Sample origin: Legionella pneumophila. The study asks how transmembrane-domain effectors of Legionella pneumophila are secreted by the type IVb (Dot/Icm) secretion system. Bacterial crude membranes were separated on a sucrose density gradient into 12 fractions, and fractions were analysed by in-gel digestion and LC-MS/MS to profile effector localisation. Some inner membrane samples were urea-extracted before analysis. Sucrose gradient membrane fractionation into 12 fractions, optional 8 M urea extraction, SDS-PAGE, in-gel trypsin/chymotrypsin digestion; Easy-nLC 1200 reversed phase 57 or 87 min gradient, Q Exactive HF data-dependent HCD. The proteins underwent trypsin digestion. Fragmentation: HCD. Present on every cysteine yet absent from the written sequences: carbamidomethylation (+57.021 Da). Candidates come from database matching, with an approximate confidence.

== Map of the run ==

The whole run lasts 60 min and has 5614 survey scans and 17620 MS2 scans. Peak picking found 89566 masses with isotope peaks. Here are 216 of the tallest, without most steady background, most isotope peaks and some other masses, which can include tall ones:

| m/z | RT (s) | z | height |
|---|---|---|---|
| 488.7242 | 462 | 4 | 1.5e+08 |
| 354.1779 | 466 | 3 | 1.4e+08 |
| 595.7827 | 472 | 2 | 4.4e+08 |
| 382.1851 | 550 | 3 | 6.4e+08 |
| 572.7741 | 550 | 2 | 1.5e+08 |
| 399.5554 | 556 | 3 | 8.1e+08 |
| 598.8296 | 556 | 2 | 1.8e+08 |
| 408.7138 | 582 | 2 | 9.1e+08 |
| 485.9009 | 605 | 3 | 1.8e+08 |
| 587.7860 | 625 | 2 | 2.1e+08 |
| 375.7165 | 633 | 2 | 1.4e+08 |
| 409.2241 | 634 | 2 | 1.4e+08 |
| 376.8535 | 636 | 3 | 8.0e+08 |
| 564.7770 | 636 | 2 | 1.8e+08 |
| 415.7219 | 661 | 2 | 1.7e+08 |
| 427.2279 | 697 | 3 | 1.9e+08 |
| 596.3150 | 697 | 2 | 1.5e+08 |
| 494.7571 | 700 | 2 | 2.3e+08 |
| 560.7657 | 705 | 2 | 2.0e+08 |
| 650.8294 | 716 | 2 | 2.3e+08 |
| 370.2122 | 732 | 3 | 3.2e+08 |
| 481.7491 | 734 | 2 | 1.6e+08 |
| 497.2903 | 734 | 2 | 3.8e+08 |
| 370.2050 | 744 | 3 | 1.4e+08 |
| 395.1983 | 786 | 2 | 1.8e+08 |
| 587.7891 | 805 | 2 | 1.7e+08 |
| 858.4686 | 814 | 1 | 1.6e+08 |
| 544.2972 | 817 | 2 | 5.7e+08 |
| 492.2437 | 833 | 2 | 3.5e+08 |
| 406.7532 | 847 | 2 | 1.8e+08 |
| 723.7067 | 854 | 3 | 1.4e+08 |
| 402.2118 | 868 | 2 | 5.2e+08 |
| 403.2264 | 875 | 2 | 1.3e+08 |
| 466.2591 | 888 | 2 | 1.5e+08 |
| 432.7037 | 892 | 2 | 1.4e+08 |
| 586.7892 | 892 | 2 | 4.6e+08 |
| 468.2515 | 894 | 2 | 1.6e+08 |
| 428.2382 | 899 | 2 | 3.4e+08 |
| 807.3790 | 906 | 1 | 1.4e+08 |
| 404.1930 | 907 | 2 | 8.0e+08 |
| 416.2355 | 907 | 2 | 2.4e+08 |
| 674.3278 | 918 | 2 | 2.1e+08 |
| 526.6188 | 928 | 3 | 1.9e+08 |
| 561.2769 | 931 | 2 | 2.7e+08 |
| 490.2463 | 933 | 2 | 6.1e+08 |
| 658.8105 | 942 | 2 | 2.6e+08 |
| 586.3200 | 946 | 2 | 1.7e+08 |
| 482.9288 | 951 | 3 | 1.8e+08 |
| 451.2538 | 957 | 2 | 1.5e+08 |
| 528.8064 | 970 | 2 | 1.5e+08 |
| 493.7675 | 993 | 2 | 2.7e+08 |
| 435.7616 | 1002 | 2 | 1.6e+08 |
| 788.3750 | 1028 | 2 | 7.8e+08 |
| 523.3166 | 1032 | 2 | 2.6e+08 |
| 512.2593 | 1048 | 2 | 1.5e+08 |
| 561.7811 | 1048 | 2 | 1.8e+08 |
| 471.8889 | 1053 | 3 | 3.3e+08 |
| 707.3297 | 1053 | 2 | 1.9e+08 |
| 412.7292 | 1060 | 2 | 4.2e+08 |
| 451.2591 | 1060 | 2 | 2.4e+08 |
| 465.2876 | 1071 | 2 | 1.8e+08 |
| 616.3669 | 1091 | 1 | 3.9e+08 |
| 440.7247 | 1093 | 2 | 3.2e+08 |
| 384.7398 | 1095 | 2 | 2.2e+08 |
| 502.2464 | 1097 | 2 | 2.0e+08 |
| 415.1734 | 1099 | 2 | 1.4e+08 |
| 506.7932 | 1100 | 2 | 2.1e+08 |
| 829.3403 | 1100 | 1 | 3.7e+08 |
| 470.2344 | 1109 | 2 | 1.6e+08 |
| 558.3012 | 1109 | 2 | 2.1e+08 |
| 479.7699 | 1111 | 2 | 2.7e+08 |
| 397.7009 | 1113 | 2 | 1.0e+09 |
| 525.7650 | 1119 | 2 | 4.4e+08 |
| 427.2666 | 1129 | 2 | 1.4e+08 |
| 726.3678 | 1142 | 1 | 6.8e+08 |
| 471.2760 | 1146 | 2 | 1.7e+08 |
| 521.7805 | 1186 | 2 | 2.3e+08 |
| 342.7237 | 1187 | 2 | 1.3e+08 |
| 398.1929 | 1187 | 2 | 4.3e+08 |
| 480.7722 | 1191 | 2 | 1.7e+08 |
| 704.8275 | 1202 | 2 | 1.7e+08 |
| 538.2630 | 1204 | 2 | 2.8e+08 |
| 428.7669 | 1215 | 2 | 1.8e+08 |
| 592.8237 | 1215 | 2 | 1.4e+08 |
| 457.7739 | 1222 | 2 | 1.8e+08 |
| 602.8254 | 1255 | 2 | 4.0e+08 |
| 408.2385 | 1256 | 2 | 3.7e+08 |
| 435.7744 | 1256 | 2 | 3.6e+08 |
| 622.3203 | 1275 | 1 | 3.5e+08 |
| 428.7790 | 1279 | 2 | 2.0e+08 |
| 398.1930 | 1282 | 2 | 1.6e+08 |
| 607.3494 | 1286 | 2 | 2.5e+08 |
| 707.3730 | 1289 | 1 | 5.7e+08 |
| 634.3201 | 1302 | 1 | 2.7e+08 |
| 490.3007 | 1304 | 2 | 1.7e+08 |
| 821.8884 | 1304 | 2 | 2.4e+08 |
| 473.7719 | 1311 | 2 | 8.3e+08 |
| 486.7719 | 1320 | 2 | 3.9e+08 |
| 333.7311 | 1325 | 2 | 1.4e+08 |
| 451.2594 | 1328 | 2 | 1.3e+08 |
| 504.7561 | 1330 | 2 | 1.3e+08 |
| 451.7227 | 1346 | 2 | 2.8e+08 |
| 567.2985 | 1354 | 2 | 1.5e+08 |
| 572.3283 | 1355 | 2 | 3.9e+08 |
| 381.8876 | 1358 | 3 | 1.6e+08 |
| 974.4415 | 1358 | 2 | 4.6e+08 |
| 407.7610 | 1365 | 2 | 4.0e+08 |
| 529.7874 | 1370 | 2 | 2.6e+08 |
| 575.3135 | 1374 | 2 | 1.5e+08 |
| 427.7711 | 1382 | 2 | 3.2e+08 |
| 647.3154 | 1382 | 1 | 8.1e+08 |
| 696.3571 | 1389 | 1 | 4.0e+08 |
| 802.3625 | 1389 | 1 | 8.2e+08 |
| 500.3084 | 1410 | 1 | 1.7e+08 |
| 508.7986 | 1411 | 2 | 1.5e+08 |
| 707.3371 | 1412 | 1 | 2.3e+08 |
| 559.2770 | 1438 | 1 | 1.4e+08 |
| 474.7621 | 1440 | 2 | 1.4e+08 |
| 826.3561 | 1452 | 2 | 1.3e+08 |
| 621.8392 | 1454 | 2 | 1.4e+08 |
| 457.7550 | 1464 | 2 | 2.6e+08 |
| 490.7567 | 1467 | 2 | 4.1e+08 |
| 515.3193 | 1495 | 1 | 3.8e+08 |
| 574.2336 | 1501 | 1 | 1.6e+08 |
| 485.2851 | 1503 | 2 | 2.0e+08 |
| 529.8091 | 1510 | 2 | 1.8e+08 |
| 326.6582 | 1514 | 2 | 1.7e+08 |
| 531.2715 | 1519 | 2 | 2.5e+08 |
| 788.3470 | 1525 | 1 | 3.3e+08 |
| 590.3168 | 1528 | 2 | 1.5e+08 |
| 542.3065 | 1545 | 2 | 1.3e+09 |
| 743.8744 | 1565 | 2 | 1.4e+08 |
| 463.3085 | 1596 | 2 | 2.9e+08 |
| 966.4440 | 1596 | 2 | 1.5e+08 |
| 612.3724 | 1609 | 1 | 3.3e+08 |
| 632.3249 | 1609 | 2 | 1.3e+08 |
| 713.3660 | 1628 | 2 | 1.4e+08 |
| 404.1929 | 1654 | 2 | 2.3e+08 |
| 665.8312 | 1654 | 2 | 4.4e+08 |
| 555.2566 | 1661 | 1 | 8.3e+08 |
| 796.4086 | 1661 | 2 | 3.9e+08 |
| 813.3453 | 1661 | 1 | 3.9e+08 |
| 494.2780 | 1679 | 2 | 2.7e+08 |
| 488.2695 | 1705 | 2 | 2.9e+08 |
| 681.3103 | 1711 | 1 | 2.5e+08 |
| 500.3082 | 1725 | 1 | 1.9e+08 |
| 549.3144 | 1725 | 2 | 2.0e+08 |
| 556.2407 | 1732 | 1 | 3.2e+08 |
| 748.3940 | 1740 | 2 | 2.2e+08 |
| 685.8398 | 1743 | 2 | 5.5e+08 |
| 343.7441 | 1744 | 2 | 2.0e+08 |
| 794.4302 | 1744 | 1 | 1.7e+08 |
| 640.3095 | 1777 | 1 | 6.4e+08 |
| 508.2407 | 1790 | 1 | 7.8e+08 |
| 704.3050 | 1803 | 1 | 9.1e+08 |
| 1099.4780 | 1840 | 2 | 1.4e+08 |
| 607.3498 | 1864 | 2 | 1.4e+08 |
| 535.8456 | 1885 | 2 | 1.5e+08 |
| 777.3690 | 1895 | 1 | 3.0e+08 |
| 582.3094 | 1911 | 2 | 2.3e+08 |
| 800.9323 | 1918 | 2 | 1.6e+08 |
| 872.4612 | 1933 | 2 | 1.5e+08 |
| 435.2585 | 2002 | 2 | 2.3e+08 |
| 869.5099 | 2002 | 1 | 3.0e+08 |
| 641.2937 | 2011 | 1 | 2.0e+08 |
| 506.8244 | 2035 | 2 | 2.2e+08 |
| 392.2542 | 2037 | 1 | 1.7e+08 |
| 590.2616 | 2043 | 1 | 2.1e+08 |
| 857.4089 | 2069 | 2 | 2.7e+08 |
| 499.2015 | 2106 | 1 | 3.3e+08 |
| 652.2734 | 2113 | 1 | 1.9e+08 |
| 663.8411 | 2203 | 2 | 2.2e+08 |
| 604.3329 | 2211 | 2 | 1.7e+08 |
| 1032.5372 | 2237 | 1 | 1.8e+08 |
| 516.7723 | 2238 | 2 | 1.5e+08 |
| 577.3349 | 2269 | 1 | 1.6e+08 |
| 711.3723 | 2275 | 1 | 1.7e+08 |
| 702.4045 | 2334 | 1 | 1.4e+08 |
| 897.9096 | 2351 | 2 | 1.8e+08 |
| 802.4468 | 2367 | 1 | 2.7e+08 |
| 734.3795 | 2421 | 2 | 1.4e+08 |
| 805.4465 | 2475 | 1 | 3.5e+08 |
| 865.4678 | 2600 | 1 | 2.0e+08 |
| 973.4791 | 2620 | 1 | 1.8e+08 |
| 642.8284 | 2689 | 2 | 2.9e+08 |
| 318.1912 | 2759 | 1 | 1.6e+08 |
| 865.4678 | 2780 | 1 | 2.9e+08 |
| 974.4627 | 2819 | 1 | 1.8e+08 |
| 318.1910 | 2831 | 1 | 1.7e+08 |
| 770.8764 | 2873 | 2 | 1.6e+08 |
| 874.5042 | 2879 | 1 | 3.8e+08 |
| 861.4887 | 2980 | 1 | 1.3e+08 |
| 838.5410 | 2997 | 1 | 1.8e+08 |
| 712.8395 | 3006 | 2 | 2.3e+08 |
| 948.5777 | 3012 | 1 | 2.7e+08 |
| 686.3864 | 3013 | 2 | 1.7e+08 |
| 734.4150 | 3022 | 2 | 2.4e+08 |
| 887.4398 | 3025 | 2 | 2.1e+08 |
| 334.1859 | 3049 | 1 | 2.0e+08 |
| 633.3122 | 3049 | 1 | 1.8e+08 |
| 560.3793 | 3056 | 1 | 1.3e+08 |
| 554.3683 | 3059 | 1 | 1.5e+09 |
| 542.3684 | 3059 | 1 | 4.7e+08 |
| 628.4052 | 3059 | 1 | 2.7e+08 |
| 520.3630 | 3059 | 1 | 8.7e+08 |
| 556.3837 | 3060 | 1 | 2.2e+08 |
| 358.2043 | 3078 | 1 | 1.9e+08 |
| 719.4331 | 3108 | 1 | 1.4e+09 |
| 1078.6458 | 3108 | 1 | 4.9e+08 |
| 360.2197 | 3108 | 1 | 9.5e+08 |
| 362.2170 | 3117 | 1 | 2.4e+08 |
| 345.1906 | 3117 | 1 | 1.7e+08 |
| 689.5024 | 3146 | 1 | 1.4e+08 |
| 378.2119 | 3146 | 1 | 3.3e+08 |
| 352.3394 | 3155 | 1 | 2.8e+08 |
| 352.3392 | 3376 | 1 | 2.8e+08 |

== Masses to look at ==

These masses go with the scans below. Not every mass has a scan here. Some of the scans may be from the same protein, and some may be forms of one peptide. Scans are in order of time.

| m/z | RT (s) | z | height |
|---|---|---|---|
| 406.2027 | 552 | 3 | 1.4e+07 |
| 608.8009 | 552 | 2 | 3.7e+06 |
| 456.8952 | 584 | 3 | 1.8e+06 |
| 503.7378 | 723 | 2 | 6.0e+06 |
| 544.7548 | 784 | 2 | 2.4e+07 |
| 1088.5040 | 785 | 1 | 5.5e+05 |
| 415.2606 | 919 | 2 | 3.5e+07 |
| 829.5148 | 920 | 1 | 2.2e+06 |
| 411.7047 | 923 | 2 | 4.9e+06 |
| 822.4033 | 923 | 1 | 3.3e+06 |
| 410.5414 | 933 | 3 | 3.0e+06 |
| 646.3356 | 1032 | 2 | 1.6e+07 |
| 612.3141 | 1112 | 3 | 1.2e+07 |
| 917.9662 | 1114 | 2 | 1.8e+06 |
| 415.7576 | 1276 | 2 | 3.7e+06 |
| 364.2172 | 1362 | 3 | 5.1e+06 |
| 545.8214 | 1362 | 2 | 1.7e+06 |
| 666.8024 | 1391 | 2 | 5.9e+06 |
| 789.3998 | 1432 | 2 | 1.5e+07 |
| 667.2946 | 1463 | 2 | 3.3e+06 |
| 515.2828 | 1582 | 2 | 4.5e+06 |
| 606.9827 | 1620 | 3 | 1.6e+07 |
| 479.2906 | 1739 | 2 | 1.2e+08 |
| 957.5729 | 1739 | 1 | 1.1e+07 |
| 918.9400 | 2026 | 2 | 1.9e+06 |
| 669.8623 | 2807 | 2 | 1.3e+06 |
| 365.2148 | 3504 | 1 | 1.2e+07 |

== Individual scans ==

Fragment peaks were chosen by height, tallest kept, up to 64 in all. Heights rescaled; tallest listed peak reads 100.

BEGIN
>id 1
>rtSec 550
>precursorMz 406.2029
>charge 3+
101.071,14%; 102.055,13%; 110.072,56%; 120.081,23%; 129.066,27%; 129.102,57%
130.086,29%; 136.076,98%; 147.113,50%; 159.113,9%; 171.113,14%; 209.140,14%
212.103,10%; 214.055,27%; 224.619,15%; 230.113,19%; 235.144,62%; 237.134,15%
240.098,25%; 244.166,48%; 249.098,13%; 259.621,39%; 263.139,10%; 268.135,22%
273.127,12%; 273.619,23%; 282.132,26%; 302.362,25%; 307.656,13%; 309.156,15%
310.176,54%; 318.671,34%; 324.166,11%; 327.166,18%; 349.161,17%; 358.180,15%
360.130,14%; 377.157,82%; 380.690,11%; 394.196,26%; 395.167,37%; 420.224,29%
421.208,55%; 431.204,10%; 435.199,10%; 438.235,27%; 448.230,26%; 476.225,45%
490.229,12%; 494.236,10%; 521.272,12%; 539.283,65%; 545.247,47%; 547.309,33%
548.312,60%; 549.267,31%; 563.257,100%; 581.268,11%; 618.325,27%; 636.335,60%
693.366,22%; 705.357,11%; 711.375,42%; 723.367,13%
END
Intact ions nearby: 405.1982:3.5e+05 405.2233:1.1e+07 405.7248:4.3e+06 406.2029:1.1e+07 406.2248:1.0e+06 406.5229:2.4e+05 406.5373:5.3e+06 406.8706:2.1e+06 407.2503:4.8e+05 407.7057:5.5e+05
Peptide call: EQHVSPTQYK - firm
Source protein: Lytic murein transglycosylase B (mltB, A0A4Q5N8K2)
Peaks accounted for: y1 = 147.11; y2 = 310.18; y3 = 438.24; y4 = 539.28; y5 = 636.34; y5 2+ = 318.67; y6 = 723.37; b3 = 395.17; b4 = 494.24; b5 = 581.27; y1-H2O = 129.10; y1-NH3 = 130.09; y3-H2O = 420.22; y3-NH3 = 421.21; y4-H2O = 521.27; y5-H2O = 618.33; y6-H2O = 705.36; b2-H2O = 240.10; b3-H2O = 377.16; b4-H2O = 476.23; b5-H2O = 563.26; b5-H2O 2+ = 282.13; a1 = 102.06; a2 = 230.11; internal HV-CO = 209.14; internal HV = 237.13; internal PTQ-H2O = 309.16; internal HVS = 324.17; internal PTQ = 327.17; internal PTQY = 490.23; imm(Q) = 101.07; imm(H) = 110.07; imm(Y) = 136.08

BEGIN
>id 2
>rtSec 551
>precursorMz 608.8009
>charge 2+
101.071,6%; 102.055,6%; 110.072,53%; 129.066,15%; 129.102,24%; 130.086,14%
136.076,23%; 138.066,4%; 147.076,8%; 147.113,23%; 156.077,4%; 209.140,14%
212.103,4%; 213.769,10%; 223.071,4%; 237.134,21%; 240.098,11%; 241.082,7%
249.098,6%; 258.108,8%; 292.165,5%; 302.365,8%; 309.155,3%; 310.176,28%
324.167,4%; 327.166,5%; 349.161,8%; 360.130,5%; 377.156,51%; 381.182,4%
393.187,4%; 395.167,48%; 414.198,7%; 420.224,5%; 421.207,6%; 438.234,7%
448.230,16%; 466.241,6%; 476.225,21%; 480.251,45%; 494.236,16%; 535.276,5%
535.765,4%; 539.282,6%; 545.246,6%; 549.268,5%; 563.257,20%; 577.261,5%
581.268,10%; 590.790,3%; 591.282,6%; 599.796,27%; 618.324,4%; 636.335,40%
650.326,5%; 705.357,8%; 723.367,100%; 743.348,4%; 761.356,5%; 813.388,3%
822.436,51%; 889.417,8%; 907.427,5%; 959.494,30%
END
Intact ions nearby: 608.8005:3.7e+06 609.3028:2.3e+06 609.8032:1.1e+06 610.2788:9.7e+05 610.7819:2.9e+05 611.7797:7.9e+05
The same neutral mass as scan 1, at another charge and at about the same time. The peaks in common include that scan's b4, b5, y1, y2, y3, y4, y5 and y6.
Peptide call: EQHVSPTQYK - firm
Source protein: Lytic murein transglycosylase B (mltB, A0A4Q5N8K2)
Peaks accounted for: y1 = 147.11; y2 = 310.18; y3 = 438.23; y4 = 539.28; y5 = 636.34; y6 = 723.37; y7 = 822.44; y8 = 959.49; y8 2+ = 480.25; b2 = 258.11; b3 = 395.17; b4 = 494.24; b5 = 581.27; b8 = 907.43; y1-H2O = 129.10; y1-NH3 = 130.09; y2-H2O = 292.17; y3-H2O = 420.22; y3-NH3 = 421.21; y5-H2O = 618.32; y6-H2O = 705.36; y9-H2O 2+ = 535.28; y9-NH3 2+ = 535.77; b2-H2O = 240.10; b2-NH3 = 241.08; b3-H2O = 377.16; b4-H2O = 476.23; b5-H2O = 563.26; b7-H2O = 761.36; b7-H2O 2+ = 381.18; b8-H2O = 889.42; a1 = 102.06; a4 = 466.24; p-H2O 2+ = 599.80; internal HV-CO = 209.14; internal HV = 237.13; internal PTQ-H2O = 309.16; internal HVS = 324.17; internal PTQ = 327.17; internal SPTQ = 414.20; imm(Q) = 101.07; imm(H) = 110.07; imm(Y) = 136.08

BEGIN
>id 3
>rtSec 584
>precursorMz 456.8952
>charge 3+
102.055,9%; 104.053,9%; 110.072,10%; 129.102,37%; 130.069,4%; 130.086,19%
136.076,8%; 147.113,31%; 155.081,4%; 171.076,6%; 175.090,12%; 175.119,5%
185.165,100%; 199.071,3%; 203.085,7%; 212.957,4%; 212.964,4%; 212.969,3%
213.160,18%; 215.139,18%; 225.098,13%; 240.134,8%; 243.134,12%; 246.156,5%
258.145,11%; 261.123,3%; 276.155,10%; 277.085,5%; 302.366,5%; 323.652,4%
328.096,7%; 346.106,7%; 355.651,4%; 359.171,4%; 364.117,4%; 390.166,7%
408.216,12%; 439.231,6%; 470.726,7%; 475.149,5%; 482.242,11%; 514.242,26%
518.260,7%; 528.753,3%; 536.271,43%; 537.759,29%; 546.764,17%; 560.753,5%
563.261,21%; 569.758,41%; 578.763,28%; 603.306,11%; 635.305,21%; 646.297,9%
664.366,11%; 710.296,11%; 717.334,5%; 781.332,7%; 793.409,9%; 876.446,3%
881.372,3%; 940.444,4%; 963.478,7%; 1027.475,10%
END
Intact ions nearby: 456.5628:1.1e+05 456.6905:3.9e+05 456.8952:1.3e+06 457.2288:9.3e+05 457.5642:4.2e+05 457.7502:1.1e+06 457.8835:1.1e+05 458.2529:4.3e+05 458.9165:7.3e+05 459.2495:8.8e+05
Peptide call: VIESM(ox)EKPYEK - firm
Source protein: Lytic murein transglycosylase B (mltB, A0A4Q5N8K2)
Peaks accounted for: y1 = 147.11; y2 = 276.16; y4 = 536.27; y5 = 664.37; y6 = 793.41; y7 = 940.44; y7 2+ = 470.73; y8 = 1027.48; y8 2+ = 514.24; y9 2+ = 578.76; y10 2+ = 635.31; b2 = 213.16; y1-H2O = 129.10; y1-NH3 = 130.09; y2-H2O = 258.15; y2-NH3 2+ = 130.07; y4-H2O = 518.26; y7-CH4SO = 876.45; y8-CH4SO = 963.48; y8-CH4SO 2+ = 482.24; y9-CH4SO 2+ = 546.76; y9-H2O 2+ = 569.76; y10-CH4SO 2+ = 603.31; a2 = 185.17; internal IE-CO = 215.14; internal IE = 243.13; internal PY = 261.12; internal M(ox)E = 277.09; internal ESM(ox)-H2O = 346.11; internal ESM(ox) = 364.12; internal PYE = 390.17; imm(E) = 102.06; imm(M) = 104.05; imm(Y) = 136.08

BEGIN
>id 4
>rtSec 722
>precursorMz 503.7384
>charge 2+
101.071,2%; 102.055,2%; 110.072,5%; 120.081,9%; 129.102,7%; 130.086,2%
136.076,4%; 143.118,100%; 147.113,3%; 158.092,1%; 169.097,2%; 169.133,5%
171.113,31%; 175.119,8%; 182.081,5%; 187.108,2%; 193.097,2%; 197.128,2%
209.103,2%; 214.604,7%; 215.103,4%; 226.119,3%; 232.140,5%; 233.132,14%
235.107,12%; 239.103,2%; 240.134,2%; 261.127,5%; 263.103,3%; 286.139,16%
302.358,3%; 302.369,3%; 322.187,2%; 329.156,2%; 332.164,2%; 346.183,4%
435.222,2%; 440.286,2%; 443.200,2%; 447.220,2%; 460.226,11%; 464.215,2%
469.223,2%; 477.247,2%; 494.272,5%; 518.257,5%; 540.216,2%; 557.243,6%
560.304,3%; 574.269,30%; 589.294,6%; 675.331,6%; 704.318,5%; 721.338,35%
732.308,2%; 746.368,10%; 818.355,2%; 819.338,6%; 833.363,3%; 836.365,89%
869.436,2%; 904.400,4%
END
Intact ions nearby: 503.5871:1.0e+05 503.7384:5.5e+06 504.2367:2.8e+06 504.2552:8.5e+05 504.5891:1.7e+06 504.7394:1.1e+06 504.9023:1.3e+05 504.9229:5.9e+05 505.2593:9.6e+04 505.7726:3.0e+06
Peptide call: AVDFNNNGR - firm
Source protein: Lytic murein transglycosylase B (mltB, A0A4Q5N8K2)
Peaks accounted for: y1 = 175.12; y2 = 232.14; y3 = 346.18; y4 = 460.23; y5 = 574.27; y6 = 721.34; y7 = 836.37; b2 = 171.11; b3 = 286.14; y1-NH3 = 158.09; y3-NH3 = 329.16; y4-NH3 = 443.20; y5-NH3 = 557.24; y6-NH3 = 704.32; y7-H2O = 818.36; y7-NH3 = 819.34; a2 = 143.12; internal VD-CO = 187.11; internal VD = 215.10; internal DF-CO = 235.11; internal DF = 263.10; imm(F) = 120.08

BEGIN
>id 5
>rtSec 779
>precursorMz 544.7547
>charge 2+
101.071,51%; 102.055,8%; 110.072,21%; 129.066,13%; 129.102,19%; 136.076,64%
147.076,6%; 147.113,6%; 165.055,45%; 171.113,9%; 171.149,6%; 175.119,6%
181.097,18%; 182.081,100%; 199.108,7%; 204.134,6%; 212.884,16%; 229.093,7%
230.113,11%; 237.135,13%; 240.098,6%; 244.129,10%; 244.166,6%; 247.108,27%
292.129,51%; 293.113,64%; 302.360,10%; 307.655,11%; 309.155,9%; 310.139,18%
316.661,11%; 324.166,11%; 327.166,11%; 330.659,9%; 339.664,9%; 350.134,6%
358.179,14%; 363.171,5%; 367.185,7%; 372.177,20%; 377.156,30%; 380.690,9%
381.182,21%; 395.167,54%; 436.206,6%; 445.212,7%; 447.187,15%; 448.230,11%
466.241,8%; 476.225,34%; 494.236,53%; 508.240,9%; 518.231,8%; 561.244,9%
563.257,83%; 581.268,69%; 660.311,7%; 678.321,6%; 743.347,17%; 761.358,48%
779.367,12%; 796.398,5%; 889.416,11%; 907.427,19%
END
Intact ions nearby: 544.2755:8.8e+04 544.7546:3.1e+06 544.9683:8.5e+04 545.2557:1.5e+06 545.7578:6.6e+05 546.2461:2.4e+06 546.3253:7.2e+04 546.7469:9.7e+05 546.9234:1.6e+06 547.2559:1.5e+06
Compared with scan 1, the neutral mass is about 128.09 Da lighter. Shared peaks include that scan's b3, b4 and b5. Moved by the same mass: that scan's y2 to 182.08 (y1 here), y3 to 310.14 (y2 here), y5 to 508.24 (y4 here).
Peptide call: EQHVSPTQY - firm
Source protein: Lytic murein transglycosylase B (mltB, A0A4Q5N8K2)
Peaks accounted for: y1 = 182.08; y2 = 310.14; y4 = 508.24; b3 = 395.17; b4 = 494.24; b5 = 581.27; b6 = 678.32; b6 2+ = 339.66; b7 = 779.37; b8 = 907.43; y2-H2O = 292.13; y2-NH3 = 293.11; b2-H2O = 240.10; b3-H2O = 377.16; b4-H2O = 476.23; b5-H2O = 563.26; b6-H2O = 660.31; b6-H2O 2+ = 330.66; b7-H2O = 761.36; b7-H2O 2+ = 381.18; b8-H2O = 889.42; b8-H2O 2+ = 445.21; a1 = 102.06; a2 = 230.11; a4 = 466.24; internal PT-CO = 171.11; internal PT-H2O = 181.10; internal PT = 199.11; internal HV = 237.14; internal PTQ-H2O = 309.16; internal HVS = 324.17; internal PTQ = 327.17; imm(Q) = 101.07; imm(H) = 110.07; imm(Y) = 136.08

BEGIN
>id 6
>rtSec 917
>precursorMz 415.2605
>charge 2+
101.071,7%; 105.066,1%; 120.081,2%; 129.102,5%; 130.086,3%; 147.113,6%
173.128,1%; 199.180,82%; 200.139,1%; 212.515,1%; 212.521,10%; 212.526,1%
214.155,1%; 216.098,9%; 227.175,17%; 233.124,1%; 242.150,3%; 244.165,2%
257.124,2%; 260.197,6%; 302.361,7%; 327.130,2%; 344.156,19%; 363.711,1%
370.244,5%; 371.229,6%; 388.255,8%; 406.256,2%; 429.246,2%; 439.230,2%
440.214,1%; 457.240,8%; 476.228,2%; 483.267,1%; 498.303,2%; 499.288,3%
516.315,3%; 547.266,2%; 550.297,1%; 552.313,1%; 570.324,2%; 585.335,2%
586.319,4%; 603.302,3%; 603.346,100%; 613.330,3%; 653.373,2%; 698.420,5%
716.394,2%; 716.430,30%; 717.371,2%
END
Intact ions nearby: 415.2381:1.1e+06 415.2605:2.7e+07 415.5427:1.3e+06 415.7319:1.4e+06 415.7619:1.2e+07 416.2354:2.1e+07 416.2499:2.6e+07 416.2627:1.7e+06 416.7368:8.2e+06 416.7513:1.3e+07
Peptide call: LLSQQLK - firm
Source protein: Lytic murein transglycosylase B (mltB, A0A4Q5N8K2)
Peaks accounted for: y1 = 147.11; y2 = 260.20; y3 = 388.26; y4 = 516.32; y5 = 603.35; y6 = 716.43; b2 = 227.18; b5 = 570.32; y1-H2O = 129.10; y1-NH3 = 130.09; y3-H2O = 370.24; y3-NH3 = 371.23; y4-H2O = 498.30; y4-NH3 = 499.29; y5-H2O = 585.34; y5-NH3 = 586.32; y6-H2O = 698.42; b5-H2O = 552.31; a2 = 199.18; p-H2O 2+ = 406.26; internal QL-CO = 214.16; internal SQ = 216.10; internal QL = 242.15; internal QQ = 257.12; internal SQQ = 344.16; internal LSQQ = 457.24; imm(Q) = 101.07

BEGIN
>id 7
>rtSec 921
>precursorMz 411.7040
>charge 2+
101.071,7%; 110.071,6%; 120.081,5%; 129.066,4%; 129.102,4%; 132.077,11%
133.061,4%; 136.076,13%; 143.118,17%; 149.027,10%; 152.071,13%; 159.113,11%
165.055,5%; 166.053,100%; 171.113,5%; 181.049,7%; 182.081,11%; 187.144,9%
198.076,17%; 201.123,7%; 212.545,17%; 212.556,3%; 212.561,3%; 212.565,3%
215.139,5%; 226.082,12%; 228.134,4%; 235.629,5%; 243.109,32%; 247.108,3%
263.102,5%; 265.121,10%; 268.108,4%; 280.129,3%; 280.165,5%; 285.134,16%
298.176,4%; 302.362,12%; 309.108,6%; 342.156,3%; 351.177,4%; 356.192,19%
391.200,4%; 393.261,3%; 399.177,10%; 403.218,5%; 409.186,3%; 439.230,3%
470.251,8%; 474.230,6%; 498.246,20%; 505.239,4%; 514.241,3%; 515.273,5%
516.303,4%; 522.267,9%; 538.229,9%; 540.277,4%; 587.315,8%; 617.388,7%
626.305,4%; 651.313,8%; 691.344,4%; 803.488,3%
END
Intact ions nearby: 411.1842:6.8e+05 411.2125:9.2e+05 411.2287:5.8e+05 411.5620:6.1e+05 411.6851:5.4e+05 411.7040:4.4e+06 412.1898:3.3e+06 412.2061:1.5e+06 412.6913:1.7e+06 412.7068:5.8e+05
Peptide call: NQLTTVM(ox) - good
Source protein: Lytic murein transglycosylase B (mltB, A0A4Q5N8K2)
Peaks accounted for: y1 = 166.05; y2 = 265.12; b2 = 243.11; b3 = 356.19; y2-CH4SO = 201.12; y4-CH4SO = 403.22; y5-CH4SO = 516.30; y6-NH3 = 691.34; b2-NH3 = 226.08; b4-H2O = 439.23; b5-H2O = 540.28; imm(Q) = 101.07

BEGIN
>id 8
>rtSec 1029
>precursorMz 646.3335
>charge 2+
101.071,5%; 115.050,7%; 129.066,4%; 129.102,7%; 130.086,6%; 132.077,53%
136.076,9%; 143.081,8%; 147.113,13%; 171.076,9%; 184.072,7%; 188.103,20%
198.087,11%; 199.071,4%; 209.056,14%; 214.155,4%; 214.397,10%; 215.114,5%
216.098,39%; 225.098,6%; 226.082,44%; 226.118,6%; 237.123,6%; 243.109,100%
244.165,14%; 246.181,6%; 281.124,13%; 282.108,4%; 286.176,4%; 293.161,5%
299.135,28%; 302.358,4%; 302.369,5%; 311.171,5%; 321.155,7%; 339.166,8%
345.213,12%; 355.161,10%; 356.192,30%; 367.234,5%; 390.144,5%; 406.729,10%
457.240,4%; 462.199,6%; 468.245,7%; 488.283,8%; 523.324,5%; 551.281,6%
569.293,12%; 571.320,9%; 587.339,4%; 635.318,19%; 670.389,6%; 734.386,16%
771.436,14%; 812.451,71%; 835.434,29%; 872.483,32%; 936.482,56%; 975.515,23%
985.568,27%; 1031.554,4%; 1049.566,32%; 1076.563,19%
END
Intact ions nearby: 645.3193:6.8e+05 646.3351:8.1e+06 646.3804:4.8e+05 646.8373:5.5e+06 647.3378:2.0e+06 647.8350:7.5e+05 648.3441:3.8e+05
Compared with scan 7, the neutral mass is about 469.26 Da heavier. Shared peaks include scan 7's b2 and b3. Shifted by that mass: that scan's y1 to 635.32 (y5 here), y2 to 734.39 (y6 here).
Peptide call: NQLTTVM(ox)NQVK - good
Source protein: Lytic murein transglycosylase B (mltB, A0A4Q5N8K2)
Peaks accounted for: y1 = 147.11; y2 = 246.18; y4 = 488.28; y5 = 635.32; y6 = 734.39; y7 = 835.43; y8 = 936.48; y9 = 1049.57; b2 = 243.11; b3 = 356.19; b4 = 457.24; y1-H2O = 129.10; y1-NH3 = 130.09; y5-CH4SO = 571.32; y6-CH4SO = 670.39; y7-CH4SO = 771.44; y8-CH4SO = 872.48; y9-CH4SO = 985.57; y9-H2O = 1031.55; b2-H2O = 225.10; b2-NH3 = 226.08; b3-NH3 = 339.17; a2 = 215.11; internal M(ox)NQ = 390.14; internal TVM(ox)N = 462.20; imm(Q) = 101.07

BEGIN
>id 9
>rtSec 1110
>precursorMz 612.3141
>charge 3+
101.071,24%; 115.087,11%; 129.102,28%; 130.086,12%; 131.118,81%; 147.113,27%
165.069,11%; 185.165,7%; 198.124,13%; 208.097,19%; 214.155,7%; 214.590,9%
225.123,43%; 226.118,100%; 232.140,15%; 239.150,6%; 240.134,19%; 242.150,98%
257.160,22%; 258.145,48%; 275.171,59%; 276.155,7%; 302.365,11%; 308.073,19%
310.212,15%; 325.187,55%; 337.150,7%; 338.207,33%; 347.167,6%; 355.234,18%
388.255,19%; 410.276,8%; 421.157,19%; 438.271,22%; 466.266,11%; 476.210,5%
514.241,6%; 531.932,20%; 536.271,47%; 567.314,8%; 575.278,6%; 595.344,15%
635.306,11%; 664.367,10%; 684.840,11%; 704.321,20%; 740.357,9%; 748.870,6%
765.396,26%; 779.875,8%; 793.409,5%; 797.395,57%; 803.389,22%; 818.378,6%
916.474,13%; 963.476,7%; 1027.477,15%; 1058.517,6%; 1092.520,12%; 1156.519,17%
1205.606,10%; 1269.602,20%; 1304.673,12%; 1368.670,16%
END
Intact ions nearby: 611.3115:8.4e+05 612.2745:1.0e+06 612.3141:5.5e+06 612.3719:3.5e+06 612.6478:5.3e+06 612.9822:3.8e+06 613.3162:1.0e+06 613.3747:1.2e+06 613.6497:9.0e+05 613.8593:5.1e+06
Relative to scan 3, this peptide measures about 466.26 Da heavier. Shared peaks include that scan's y1, y2, y4, y5, y6, y8, y8 2+ and y10 2+.
Peptide call: LQPQVIESM(ox)EKPYEK - firm
Source protein: Lytic murein transglycosylase B (mltB, A0A4Q5N8K2)
Peaks accounted for: y1 = 147.11; y2 = 276.16; y4 = 536.27; y5 = 664.37; y6 = 793.41; y8 = 1027.48; y8 2+ = 514.24; y9 = 1156.52; y10 = 1269.60; y10 2+ = 635.31; y11 = 1368.67; y11 2+ = 684.84; y12 2+ = 748.87; y13 2+ = 797.40; y13 3+ = 531.93; b2 = 242.15; y1-H2O = 129.10; y1-NH3 = 130.09; y2-H2O = 258.15; y8-CH4SO = 963.48; y9-CH4SO = 1092.52; y10-CH4SO = 1205.61; y11-CH4SO = 1304.67; y12-NH3 2+ = 740.36; y13-CH4SO 2+ = 765.40; b2-NH3 = 225.12; a2 = 214.16; internal PQV = 325.19; internal PQVI = 438.27; internal PQVIE = 567.31; imm(Q) = 101.07

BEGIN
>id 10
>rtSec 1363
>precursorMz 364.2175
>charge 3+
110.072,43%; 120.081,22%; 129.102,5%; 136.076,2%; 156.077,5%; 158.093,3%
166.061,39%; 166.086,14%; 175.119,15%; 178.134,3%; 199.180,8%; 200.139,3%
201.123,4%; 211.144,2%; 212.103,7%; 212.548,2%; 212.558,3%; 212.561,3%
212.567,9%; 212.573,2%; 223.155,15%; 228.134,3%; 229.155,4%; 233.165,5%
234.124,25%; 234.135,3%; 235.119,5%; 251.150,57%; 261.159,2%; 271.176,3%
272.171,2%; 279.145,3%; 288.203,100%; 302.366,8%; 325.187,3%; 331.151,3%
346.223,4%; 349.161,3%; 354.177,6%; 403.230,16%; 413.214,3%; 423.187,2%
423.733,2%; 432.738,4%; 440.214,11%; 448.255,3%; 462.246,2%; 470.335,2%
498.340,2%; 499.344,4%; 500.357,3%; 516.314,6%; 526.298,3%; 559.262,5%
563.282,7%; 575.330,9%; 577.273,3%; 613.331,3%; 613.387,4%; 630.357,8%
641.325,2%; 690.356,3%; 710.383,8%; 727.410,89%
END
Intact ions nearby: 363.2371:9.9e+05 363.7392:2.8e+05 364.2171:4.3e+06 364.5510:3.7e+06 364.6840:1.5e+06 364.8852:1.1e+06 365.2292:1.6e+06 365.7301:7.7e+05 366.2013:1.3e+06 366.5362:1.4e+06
Peptide call: IIHPNIDIR - firm
Source protein: DUF5617 domain-containing protein (O6C86_12800, A0AAP3HFM2)
Peaks accounted for: y1 = 175.12; y2 = 288.20; y3 = 403.23; y4 = 516.31; y5 = 630.36; y6 = 727.41; y7 2+ = 432.74; b5 = 575.33; y1-NH3 = 158.09; y2-NH3 = 271.18; y5-NH3 = 613.33; y6-NH3 = 710.38; y7-H2O 2+ = 423.73; b3-H2O = 346.22; a2 = 199.18; internal NI-CO = 200.14; internal PN = 212.10; internal IH-CO = 223.16; internal NI = 228.13; internal HP = 235.12; internal IH = 251.15; internal PNI = 325.19; internal HPN = 349.16; internal PNID = 440.21; internal IHPN = 462.25; imm(H) = 110.07

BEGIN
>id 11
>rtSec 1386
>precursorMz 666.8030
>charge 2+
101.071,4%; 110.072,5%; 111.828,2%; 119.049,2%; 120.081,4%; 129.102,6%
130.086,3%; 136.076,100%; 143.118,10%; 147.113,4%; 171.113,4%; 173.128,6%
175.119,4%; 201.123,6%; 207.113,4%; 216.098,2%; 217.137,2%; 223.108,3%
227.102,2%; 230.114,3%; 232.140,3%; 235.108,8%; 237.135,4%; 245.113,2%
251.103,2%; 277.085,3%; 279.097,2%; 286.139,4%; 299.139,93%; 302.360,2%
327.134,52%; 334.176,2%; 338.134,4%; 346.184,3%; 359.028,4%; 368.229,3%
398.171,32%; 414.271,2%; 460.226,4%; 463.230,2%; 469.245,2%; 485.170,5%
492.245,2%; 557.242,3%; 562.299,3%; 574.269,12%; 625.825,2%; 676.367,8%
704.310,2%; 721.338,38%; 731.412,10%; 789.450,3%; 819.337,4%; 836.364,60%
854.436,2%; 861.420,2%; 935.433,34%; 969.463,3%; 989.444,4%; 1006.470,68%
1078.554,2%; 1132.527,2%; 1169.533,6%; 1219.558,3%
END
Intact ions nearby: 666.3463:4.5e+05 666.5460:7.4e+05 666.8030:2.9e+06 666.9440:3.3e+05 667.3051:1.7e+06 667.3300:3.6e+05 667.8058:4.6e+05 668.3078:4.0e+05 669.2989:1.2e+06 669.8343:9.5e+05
Against scan 4, the neutral mass is about 326.13 Da heavier. Shared peaks include that scan's y1, y2, y3, y4, y5, y6 and y7.
Peptide call: YYAVDFNNNGR - firm
Source protein: Lytic murein transglycosylase B (mltB, A0A4Q5N8K2)
Peaks accounted for: y1 = 175.12; y2 = 232.14; y3 = 346.18; y4 = 460.23; y5 = 574.27; y6 = 721.34; y7 = 836.36; y8 = 935.43; y9 = 1006.47; y10 = 1169.53; b2 = 327.13; b3 = 398.17; y5-NH3 = 557.24; y6-NH3 = 704.31; y7-NH3 = 819.34; y9-NH3 = 989.44; a2 = 299.14; internal AV-CO = 143.12; internal AV = 171.11; internal YA-CO = 207.11; internal YA = 235.11; internal AVD = 286.14; internal YAV = 334.18; imm(F) = 120.08; imm(Y) = 136.08

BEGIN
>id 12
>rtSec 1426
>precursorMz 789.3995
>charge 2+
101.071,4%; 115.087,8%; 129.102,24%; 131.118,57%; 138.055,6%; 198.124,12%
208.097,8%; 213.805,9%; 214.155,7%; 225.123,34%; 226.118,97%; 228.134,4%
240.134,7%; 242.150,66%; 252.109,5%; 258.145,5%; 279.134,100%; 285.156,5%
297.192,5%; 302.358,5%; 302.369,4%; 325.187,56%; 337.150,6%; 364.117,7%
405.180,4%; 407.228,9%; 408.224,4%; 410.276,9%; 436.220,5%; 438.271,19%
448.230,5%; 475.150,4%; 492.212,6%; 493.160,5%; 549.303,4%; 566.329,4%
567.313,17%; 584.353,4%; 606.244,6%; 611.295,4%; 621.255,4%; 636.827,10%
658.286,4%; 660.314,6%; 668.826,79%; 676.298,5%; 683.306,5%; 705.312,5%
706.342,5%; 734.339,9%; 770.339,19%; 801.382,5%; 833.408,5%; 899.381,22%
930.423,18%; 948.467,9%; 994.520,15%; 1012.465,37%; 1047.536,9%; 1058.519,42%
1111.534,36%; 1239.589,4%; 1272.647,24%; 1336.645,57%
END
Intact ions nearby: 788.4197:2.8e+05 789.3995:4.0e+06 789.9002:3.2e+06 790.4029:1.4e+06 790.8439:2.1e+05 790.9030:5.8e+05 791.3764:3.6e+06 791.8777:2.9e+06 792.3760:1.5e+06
Relative to scan 9, the neutral mass is about 257.14 Da lighter. Recurring here: that scan's b2. Shifted by that mass: that scan's y4 to 279.13 (y2 here), y5 to 407.23 (y3 here), y8 to 770.34 (y6 here), y9 to 899.38 (y7 here), y10 to 1012.47 (y8 here).
Peptide call: LQPQVIESM(ox)EKPY - firm
Source protein: Lytic murein transglycosylase B (mltB, A0A4Q5N8K2)
Peaks accounted for: y2 = 279.13; y3 = 407.23; y5 = 683.31; y6 = 770.34; y7 = 899.38; y8 = 1012.47; y9 = 1111.53; y10 = 1239.59; y11 = 1336.65; y11 2+ = 668.83; b2 = 242.15; b5 = 566.33; y6-CH4SO = 706.34; y8-CH4SO = 948.47; y9-CH4SO = 1047.54; y10-H2O 2+ = 611.30; y11-CH4SO = 1272.65; y11-CH4SO 2+ = 636.83; y11-NH3 2+ = 660.31; b2-NH3 = 225.12; b5-NH3 = 549.30; a2 = 214.16; internal QP-CO = 198.12; internal QP = 226.12; internal QV = 228.13; internal EK-H2O = 240.13; internal EK = 258.15; internal PQV = 325.19; internal ESM(ox) = 364.12; internal M(ox)EK = 405.18; internal PQVI = 438.27; internal SM(ox)EK = 492.21; internal ESM(ox)E = 493.16; internal PQVIE = 567.31; imm(Q) = 101.07

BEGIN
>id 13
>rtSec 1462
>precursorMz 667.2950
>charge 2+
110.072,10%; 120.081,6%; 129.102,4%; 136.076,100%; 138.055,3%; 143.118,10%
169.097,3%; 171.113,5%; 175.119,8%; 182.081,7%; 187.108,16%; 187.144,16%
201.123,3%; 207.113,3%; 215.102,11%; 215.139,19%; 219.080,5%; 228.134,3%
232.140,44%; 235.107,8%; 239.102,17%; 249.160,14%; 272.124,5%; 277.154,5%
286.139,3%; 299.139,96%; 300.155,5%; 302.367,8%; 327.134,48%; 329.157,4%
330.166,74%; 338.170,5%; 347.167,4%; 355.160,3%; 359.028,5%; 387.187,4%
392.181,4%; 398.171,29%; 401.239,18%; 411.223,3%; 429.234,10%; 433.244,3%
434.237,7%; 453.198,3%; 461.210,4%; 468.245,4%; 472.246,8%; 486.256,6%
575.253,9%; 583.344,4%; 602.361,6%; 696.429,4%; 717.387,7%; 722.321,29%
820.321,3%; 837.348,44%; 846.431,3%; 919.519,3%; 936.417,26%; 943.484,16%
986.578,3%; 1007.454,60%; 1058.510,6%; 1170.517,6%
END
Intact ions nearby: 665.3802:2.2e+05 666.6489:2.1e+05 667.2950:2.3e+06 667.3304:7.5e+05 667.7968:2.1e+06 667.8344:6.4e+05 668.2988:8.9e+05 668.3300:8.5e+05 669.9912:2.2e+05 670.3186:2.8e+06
Against scan 11, the neutral mass is about 0.98 Da heavier. Shared peaks include that scan's b2, b3, y1 and y2. Shifted by that mass: scan 11's y3 to 347.17, y4 to 461.21, y5 to 575.25, y6 to 722.32, y7 to 837.35.
Peptide call: YYAVDFNNN(deam)GR - firm
Source protein: Lytic murein transglycosylase B (mltB, A0A4Q5N8K2)
Peaks accounted for: y1 = 175.12; y2 = 232.14; y3 = 347.17; y4 = 461.21; y5 = 575.25; y6 = 722.32; y7 = 837.35; y8 = 936.42; y9 = 1007.45; y10 = 1170.52; b2 = 327.13; b3 = 398.17; y3-H2O = 329.16; y7-NH3 = 820.32; a2 = 299.14; internal AV-CO = 143.12; internal AV = 171.11; internal VD-CO = 187.11; internal YA-CO = 207.11; internal VD = 215.10; internal YA = 235.11; internal AVD = 286.14; imm(F) = 120.08; imm(Y) = 136.08

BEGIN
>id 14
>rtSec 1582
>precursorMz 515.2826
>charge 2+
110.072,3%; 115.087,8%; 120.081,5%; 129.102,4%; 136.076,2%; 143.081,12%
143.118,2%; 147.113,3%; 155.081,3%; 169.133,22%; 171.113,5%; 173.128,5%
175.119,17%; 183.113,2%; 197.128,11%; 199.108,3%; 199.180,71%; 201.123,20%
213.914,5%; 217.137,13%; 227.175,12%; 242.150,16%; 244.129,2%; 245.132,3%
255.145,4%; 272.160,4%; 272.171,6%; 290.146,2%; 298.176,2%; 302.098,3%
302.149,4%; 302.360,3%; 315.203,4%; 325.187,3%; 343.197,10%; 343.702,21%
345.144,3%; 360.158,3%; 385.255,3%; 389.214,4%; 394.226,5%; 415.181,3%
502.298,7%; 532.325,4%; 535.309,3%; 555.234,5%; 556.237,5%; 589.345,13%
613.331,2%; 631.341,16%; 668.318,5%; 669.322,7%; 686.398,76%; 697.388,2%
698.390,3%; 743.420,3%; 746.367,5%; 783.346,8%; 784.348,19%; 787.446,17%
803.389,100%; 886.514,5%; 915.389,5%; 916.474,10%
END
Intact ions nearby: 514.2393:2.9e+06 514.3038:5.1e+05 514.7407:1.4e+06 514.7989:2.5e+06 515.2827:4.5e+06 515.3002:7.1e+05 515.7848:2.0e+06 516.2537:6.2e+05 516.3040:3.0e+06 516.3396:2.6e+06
Peptide call: LIGDELVDR - firm
Source protein: DUF5617 domain-containing protein (O6C86_12800, A0AAP3HFM2)
Peaks accounted for: y1 = 175.12; y2 = 290.15; y3 = 389.21; y4 = 502.30; y5 = 631.34; y6 = 746.37; y7 = 803.39; y8 = 916.47; b2 = 227.18; y5-H2O = 613.33; a2 = 199.18; internal GDE = 302.10; internal IGDE = 415.18
Likely also present: LMDLGCYR, 2+, precursor 514.24. Ions: b2 = 245.13; b3 = 360.16; y4 = 555.23; y5 = 668.32; y6 = 783.35

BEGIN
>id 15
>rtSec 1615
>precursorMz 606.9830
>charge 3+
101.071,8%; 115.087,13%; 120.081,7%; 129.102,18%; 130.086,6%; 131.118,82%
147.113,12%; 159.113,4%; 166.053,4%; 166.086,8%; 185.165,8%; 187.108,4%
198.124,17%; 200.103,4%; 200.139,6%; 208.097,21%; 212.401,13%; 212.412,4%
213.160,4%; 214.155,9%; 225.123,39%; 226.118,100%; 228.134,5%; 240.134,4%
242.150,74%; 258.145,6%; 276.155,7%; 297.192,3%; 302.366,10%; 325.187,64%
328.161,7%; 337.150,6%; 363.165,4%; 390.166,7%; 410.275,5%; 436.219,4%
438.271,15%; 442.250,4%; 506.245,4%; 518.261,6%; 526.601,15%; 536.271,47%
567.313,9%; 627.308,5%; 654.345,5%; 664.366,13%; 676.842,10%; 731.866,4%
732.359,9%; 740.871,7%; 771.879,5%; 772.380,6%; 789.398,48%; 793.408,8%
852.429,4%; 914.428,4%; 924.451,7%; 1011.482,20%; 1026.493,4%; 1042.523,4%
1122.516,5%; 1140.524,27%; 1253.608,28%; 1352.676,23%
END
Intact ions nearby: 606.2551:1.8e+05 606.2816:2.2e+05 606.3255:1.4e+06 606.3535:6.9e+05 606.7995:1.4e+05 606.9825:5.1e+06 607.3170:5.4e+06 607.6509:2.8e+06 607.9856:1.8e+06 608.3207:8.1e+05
Against scan 9, the neutral mass is about 15.99 Da lighter. The peaks in common include scan 9's b2, y1, y2, y4, y5 and y6. Shifted by that mass, divided by the ion's charge: scan 9's y8 to 1011.48, y8 2+ to 506.25, y9 to 1140.52, y10 to 1253.61, y10 2+ to 627.31.
Peptide call: LQPQVIESMEKPYEK - firm
Source protein: Lytic murein transglycosylase B (mltB, A0A4Q5N8K2)
Peaks accounted for: y1 = 147.11; y2 = 276.16; y4 = 536.27; y5 = 664.37; y6 = 793.41; y7 = 924.45; y8 = 1011.48; y8 2+ = 506.25; y9 = 1140.52; y10 = 1253.61; y10 2+ = 627.31; y11 = 1352.68; y11 2+ = 676.84; y12 2+ = 740.87; y13 2+ = 789.40; y13 3+ = 526.60; b2 = 242.15; y1-H2O = 129.10; y1-NH3 = 130.09; y2-H2O = 258.15; y4-H2O = 518.26; y9-H2O = 1122.52; y12-H2O 2+ = 731.87; y12-NH3 2+ = 732.36; b2-NH3 = 225.12; a2 = 214.16; internal VI-CO = 185.17; internal QP-CO = 198.12; internal QV-CO = 200.14; internal VI = 213.16; internal QP = 226.12; internal QV = 228.13; internal PQV = 325.19; internal PYE = 390.17; internal PQVI = 438.27; internal PQVIE = 567.31; internal PQVIES = 654.35; imm(Q) = 101.07

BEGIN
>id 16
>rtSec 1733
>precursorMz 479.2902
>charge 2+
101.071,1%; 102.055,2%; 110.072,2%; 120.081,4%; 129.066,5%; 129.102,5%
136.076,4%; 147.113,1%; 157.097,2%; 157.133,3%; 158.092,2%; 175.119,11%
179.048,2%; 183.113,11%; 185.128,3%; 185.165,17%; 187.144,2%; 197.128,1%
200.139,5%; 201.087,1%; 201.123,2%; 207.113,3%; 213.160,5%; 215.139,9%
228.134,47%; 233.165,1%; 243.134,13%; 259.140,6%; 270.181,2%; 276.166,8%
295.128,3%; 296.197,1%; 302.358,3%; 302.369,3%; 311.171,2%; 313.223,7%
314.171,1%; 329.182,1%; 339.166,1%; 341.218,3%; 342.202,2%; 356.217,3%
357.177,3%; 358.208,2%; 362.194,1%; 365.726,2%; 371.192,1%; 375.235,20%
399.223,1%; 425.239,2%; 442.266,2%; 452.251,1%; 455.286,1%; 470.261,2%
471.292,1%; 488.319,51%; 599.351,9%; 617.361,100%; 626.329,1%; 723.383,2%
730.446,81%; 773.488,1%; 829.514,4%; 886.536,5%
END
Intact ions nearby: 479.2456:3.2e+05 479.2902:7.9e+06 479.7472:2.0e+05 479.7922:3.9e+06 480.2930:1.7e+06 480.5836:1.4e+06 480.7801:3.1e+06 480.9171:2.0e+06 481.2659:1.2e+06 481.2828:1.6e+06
Peptide call: AGVIELVTR - firm
Source protein: Lytic murein transglycosylase B (mltB, A0A4Q5N8K2)
Peaks accounted for: y1 = 175.12; y2 = 276.17; y3 = 375.24; y4 = 488.32; y5 = 617.36; y6 = 730.45; y6 2+ = 365.73; y7 = 829.51; y8 = 886.54; b2 = 129.07; b3 = 228.13; b4 = 341.22; b5 = 470.26; y1-NH3 = 158.09; y2-NH3 = 259.14; y3-NH3 = 358.21; y4-NH3 = 471.29; y5-H2O = 599.35; b5-H2O = 452.25; a2 = 101.07; a3 = 200.14; a4 = 313.22; a5 = 442.27; internal GV-CO = 129.10; internal GV = 157.10; internal VT-H2O = 183.11; internal VI-CO = 185.17; internal VT = 201.12; internal VI = 213.16; internal IE-CO = 215.14; internal IE = 243.13; internal GVI = 270.18; internal VIE = 342.20; internal IEL = 356.22; internal GVIE = 399.22; internal VIEL = 455.29; imm(E) = 102.06

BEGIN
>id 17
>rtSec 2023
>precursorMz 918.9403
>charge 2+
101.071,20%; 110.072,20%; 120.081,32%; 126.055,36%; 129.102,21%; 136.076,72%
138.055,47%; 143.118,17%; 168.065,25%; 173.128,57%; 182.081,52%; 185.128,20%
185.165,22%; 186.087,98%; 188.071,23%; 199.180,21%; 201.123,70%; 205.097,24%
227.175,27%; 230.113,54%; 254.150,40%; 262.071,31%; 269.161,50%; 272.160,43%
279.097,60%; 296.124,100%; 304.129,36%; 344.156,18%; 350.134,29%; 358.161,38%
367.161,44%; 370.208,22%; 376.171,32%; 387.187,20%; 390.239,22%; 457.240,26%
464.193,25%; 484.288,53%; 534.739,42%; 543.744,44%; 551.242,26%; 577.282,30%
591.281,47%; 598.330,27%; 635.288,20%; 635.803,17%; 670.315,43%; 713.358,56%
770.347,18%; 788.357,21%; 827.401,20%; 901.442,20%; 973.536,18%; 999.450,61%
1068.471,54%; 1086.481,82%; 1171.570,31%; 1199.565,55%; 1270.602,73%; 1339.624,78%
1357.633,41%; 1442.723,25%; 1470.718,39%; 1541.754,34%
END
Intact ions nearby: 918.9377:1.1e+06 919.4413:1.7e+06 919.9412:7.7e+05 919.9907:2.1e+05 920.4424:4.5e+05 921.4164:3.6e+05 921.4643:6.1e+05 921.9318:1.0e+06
Peptide call: RDLVNDNGDSIASIANY - firm
Source protein: Lytic murein transglycosylase B (mltB, A0A4Q5N8K2)
Peaks accounted for: y1 = 182.08; y2 = 296.12; y3 = 367.16; b4 = 484.29; b5 = 598.33; b6 = 713.36; b7 = 827.40; b9 = 999.45; b10 = 1086.48; b10 2+ = 543.74; b11 = 1199.57; b12 = 1270.60; b12 2+ = 635.80; b13 = 1357.63; b14 = 1470.72; b15 = 1541.75; y2-NH3 = 279.10; y3-NH3 = 350.13; b10-H2O = 1068.47; b10-H2O 2+ = 534.74; b11-H2O 2+ = 591.28; b13-H2O = 1339.62; b13-H2O 2+ = 670.32; a11 = 1171.57; a14 = 1442.72; internal SI-CO = 173.13; internal IA = 185.13; internal AN = 186.09; internal SI = 201.12; internal SIA-H2O = 254.15; internal SIA = 272.16; internal DSIA = 387.19; imm(Y) = 136.08

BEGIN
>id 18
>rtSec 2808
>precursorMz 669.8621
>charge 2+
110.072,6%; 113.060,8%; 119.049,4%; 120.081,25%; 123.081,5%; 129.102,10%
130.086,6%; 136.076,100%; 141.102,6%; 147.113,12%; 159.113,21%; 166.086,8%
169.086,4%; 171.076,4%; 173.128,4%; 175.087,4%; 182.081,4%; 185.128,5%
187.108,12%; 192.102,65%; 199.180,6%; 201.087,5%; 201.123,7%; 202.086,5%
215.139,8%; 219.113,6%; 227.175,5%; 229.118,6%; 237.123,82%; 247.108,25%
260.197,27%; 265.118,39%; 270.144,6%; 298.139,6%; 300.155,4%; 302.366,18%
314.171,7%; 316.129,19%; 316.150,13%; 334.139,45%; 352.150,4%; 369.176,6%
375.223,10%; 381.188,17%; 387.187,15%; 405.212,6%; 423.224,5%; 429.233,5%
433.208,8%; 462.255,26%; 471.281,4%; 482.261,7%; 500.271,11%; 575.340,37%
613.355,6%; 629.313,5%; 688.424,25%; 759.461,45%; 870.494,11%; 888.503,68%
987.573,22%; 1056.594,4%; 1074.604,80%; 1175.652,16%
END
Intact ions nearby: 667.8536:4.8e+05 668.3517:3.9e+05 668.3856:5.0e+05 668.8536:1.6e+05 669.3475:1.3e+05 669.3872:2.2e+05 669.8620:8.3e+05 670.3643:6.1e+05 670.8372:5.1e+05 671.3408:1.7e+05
Peptide call: YTSVEAILSDLK - firm
Source protein: DUF5617 domain-containing protein (O6C86_12800, A0AAP3HFM2)
Peaks accounted for: y1 = 147.11; y2 = 260.20; y3 = 375.22; y4 = 462.26; y5 = 575.34; y6 = 688.42; y7 = 759.46; y8 = 888.50; y9 = 987.57; y10 = 1074.60; y11 = 1175.65; b2 = 265.12; b3 = 352.15; y1-H2O = 129.10; y1-NH3 = 130.09; y8-H2O = 870.49; y10-H2O = 1056.59; b2-H2O = 247.11; b3-H2O = 334.14; b4-H2O = 433.21; a2 = 237.12; internal SV-CO = 159.11; internal LS-CO = 173.13; internal AI = 185.13; internal SV = 187.11; internal IL-CO = 199.18; internal EA = 201.09; internal LS = 201.12; internal IL = 227.18; internal VE = 229.12; internal SVE-H2O = 298.14; internal VEA = 300.16; internal EAI = 314.17; internal SVE = 316.15; internal SVEA = 387.19; internal ILSD = 429.23; imm(Y) = 136.08

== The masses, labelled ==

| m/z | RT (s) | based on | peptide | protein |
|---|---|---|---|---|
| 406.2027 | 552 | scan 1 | EQHVSPTQYK | mltB |
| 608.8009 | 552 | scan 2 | EQHVSPTQYK | mltB |
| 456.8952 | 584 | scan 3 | VIESM(ox)EKPYEK | mltB |
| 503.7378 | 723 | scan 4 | AVDFNNNGR | mltB |
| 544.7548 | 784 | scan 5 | EQHVSPTQY | mltB |
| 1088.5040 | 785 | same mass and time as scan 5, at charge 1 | EQHVSPTQY | mltB |
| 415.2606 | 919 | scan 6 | LLSQQLK | mltB |
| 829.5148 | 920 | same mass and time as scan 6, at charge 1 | LLSQQLK | mltB |
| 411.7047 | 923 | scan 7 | NQLTTVM(ox) | mltB |
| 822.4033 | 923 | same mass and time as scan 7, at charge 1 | NQLTTVM(ox) | mltB |
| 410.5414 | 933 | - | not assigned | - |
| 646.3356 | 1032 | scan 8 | NQLTTVM(ox)NQVK | mltB |
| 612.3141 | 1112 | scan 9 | LQPQVIESM(ox)EKPYEK | mltB |
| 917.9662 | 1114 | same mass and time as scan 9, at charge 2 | LQPQVIESM(ox)EKPYEK | mltB |
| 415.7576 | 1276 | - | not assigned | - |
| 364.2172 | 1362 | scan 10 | IIHPNIDIR | DUF5617 domain-containing protein (A0AAP3HFM2) |
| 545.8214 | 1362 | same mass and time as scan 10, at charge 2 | IIHPNIDIR | DUF5617 domain-containing protein (A0AAP3HFM2) |
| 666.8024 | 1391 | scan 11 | YYAVDFNNNGR | mltB |
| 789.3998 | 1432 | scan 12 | LQPQVIESM(ox)EKPY | mltB |
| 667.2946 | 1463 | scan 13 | YYAVDFNNN(deam)GR | mltB |
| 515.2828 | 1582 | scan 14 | LIGDELVDR | DUF5617 domain-containing protein (A0AAP3HFM2) |
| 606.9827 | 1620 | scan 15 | LQPQVIESMEKPYEK | mltB |
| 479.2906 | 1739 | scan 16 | AGVIELVTR | mltB |
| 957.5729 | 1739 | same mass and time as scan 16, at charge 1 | AGVIELVTR | mltB |
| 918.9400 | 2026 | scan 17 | RDLVNDNGDSIASIANY | mltB |
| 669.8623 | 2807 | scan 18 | YTSVEAILSDLK | DUF5617 domain-containing protein (A0AAP3HFM2) |
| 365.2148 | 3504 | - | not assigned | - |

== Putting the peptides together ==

- Scans 1, 2, 3, 4, 5, 6, 7, 8, 9, 11, 12, 13, 15, 16 and 17: 12 peptides of Lytic murein transglycosylase B (mltB, A0A4Q5N8K2). These scans cover residues 56-81, 175-184, 203-230, 288-296 and 326-332 of its 347 residues.
- Scans 10, 14 and 18: 3 peptides of DUF5617 domain-containing protein (O6C86_12800, A0AAP3HFM2). These scans cover residues 6-14, 115-123 and 477-488 of its 524 residues.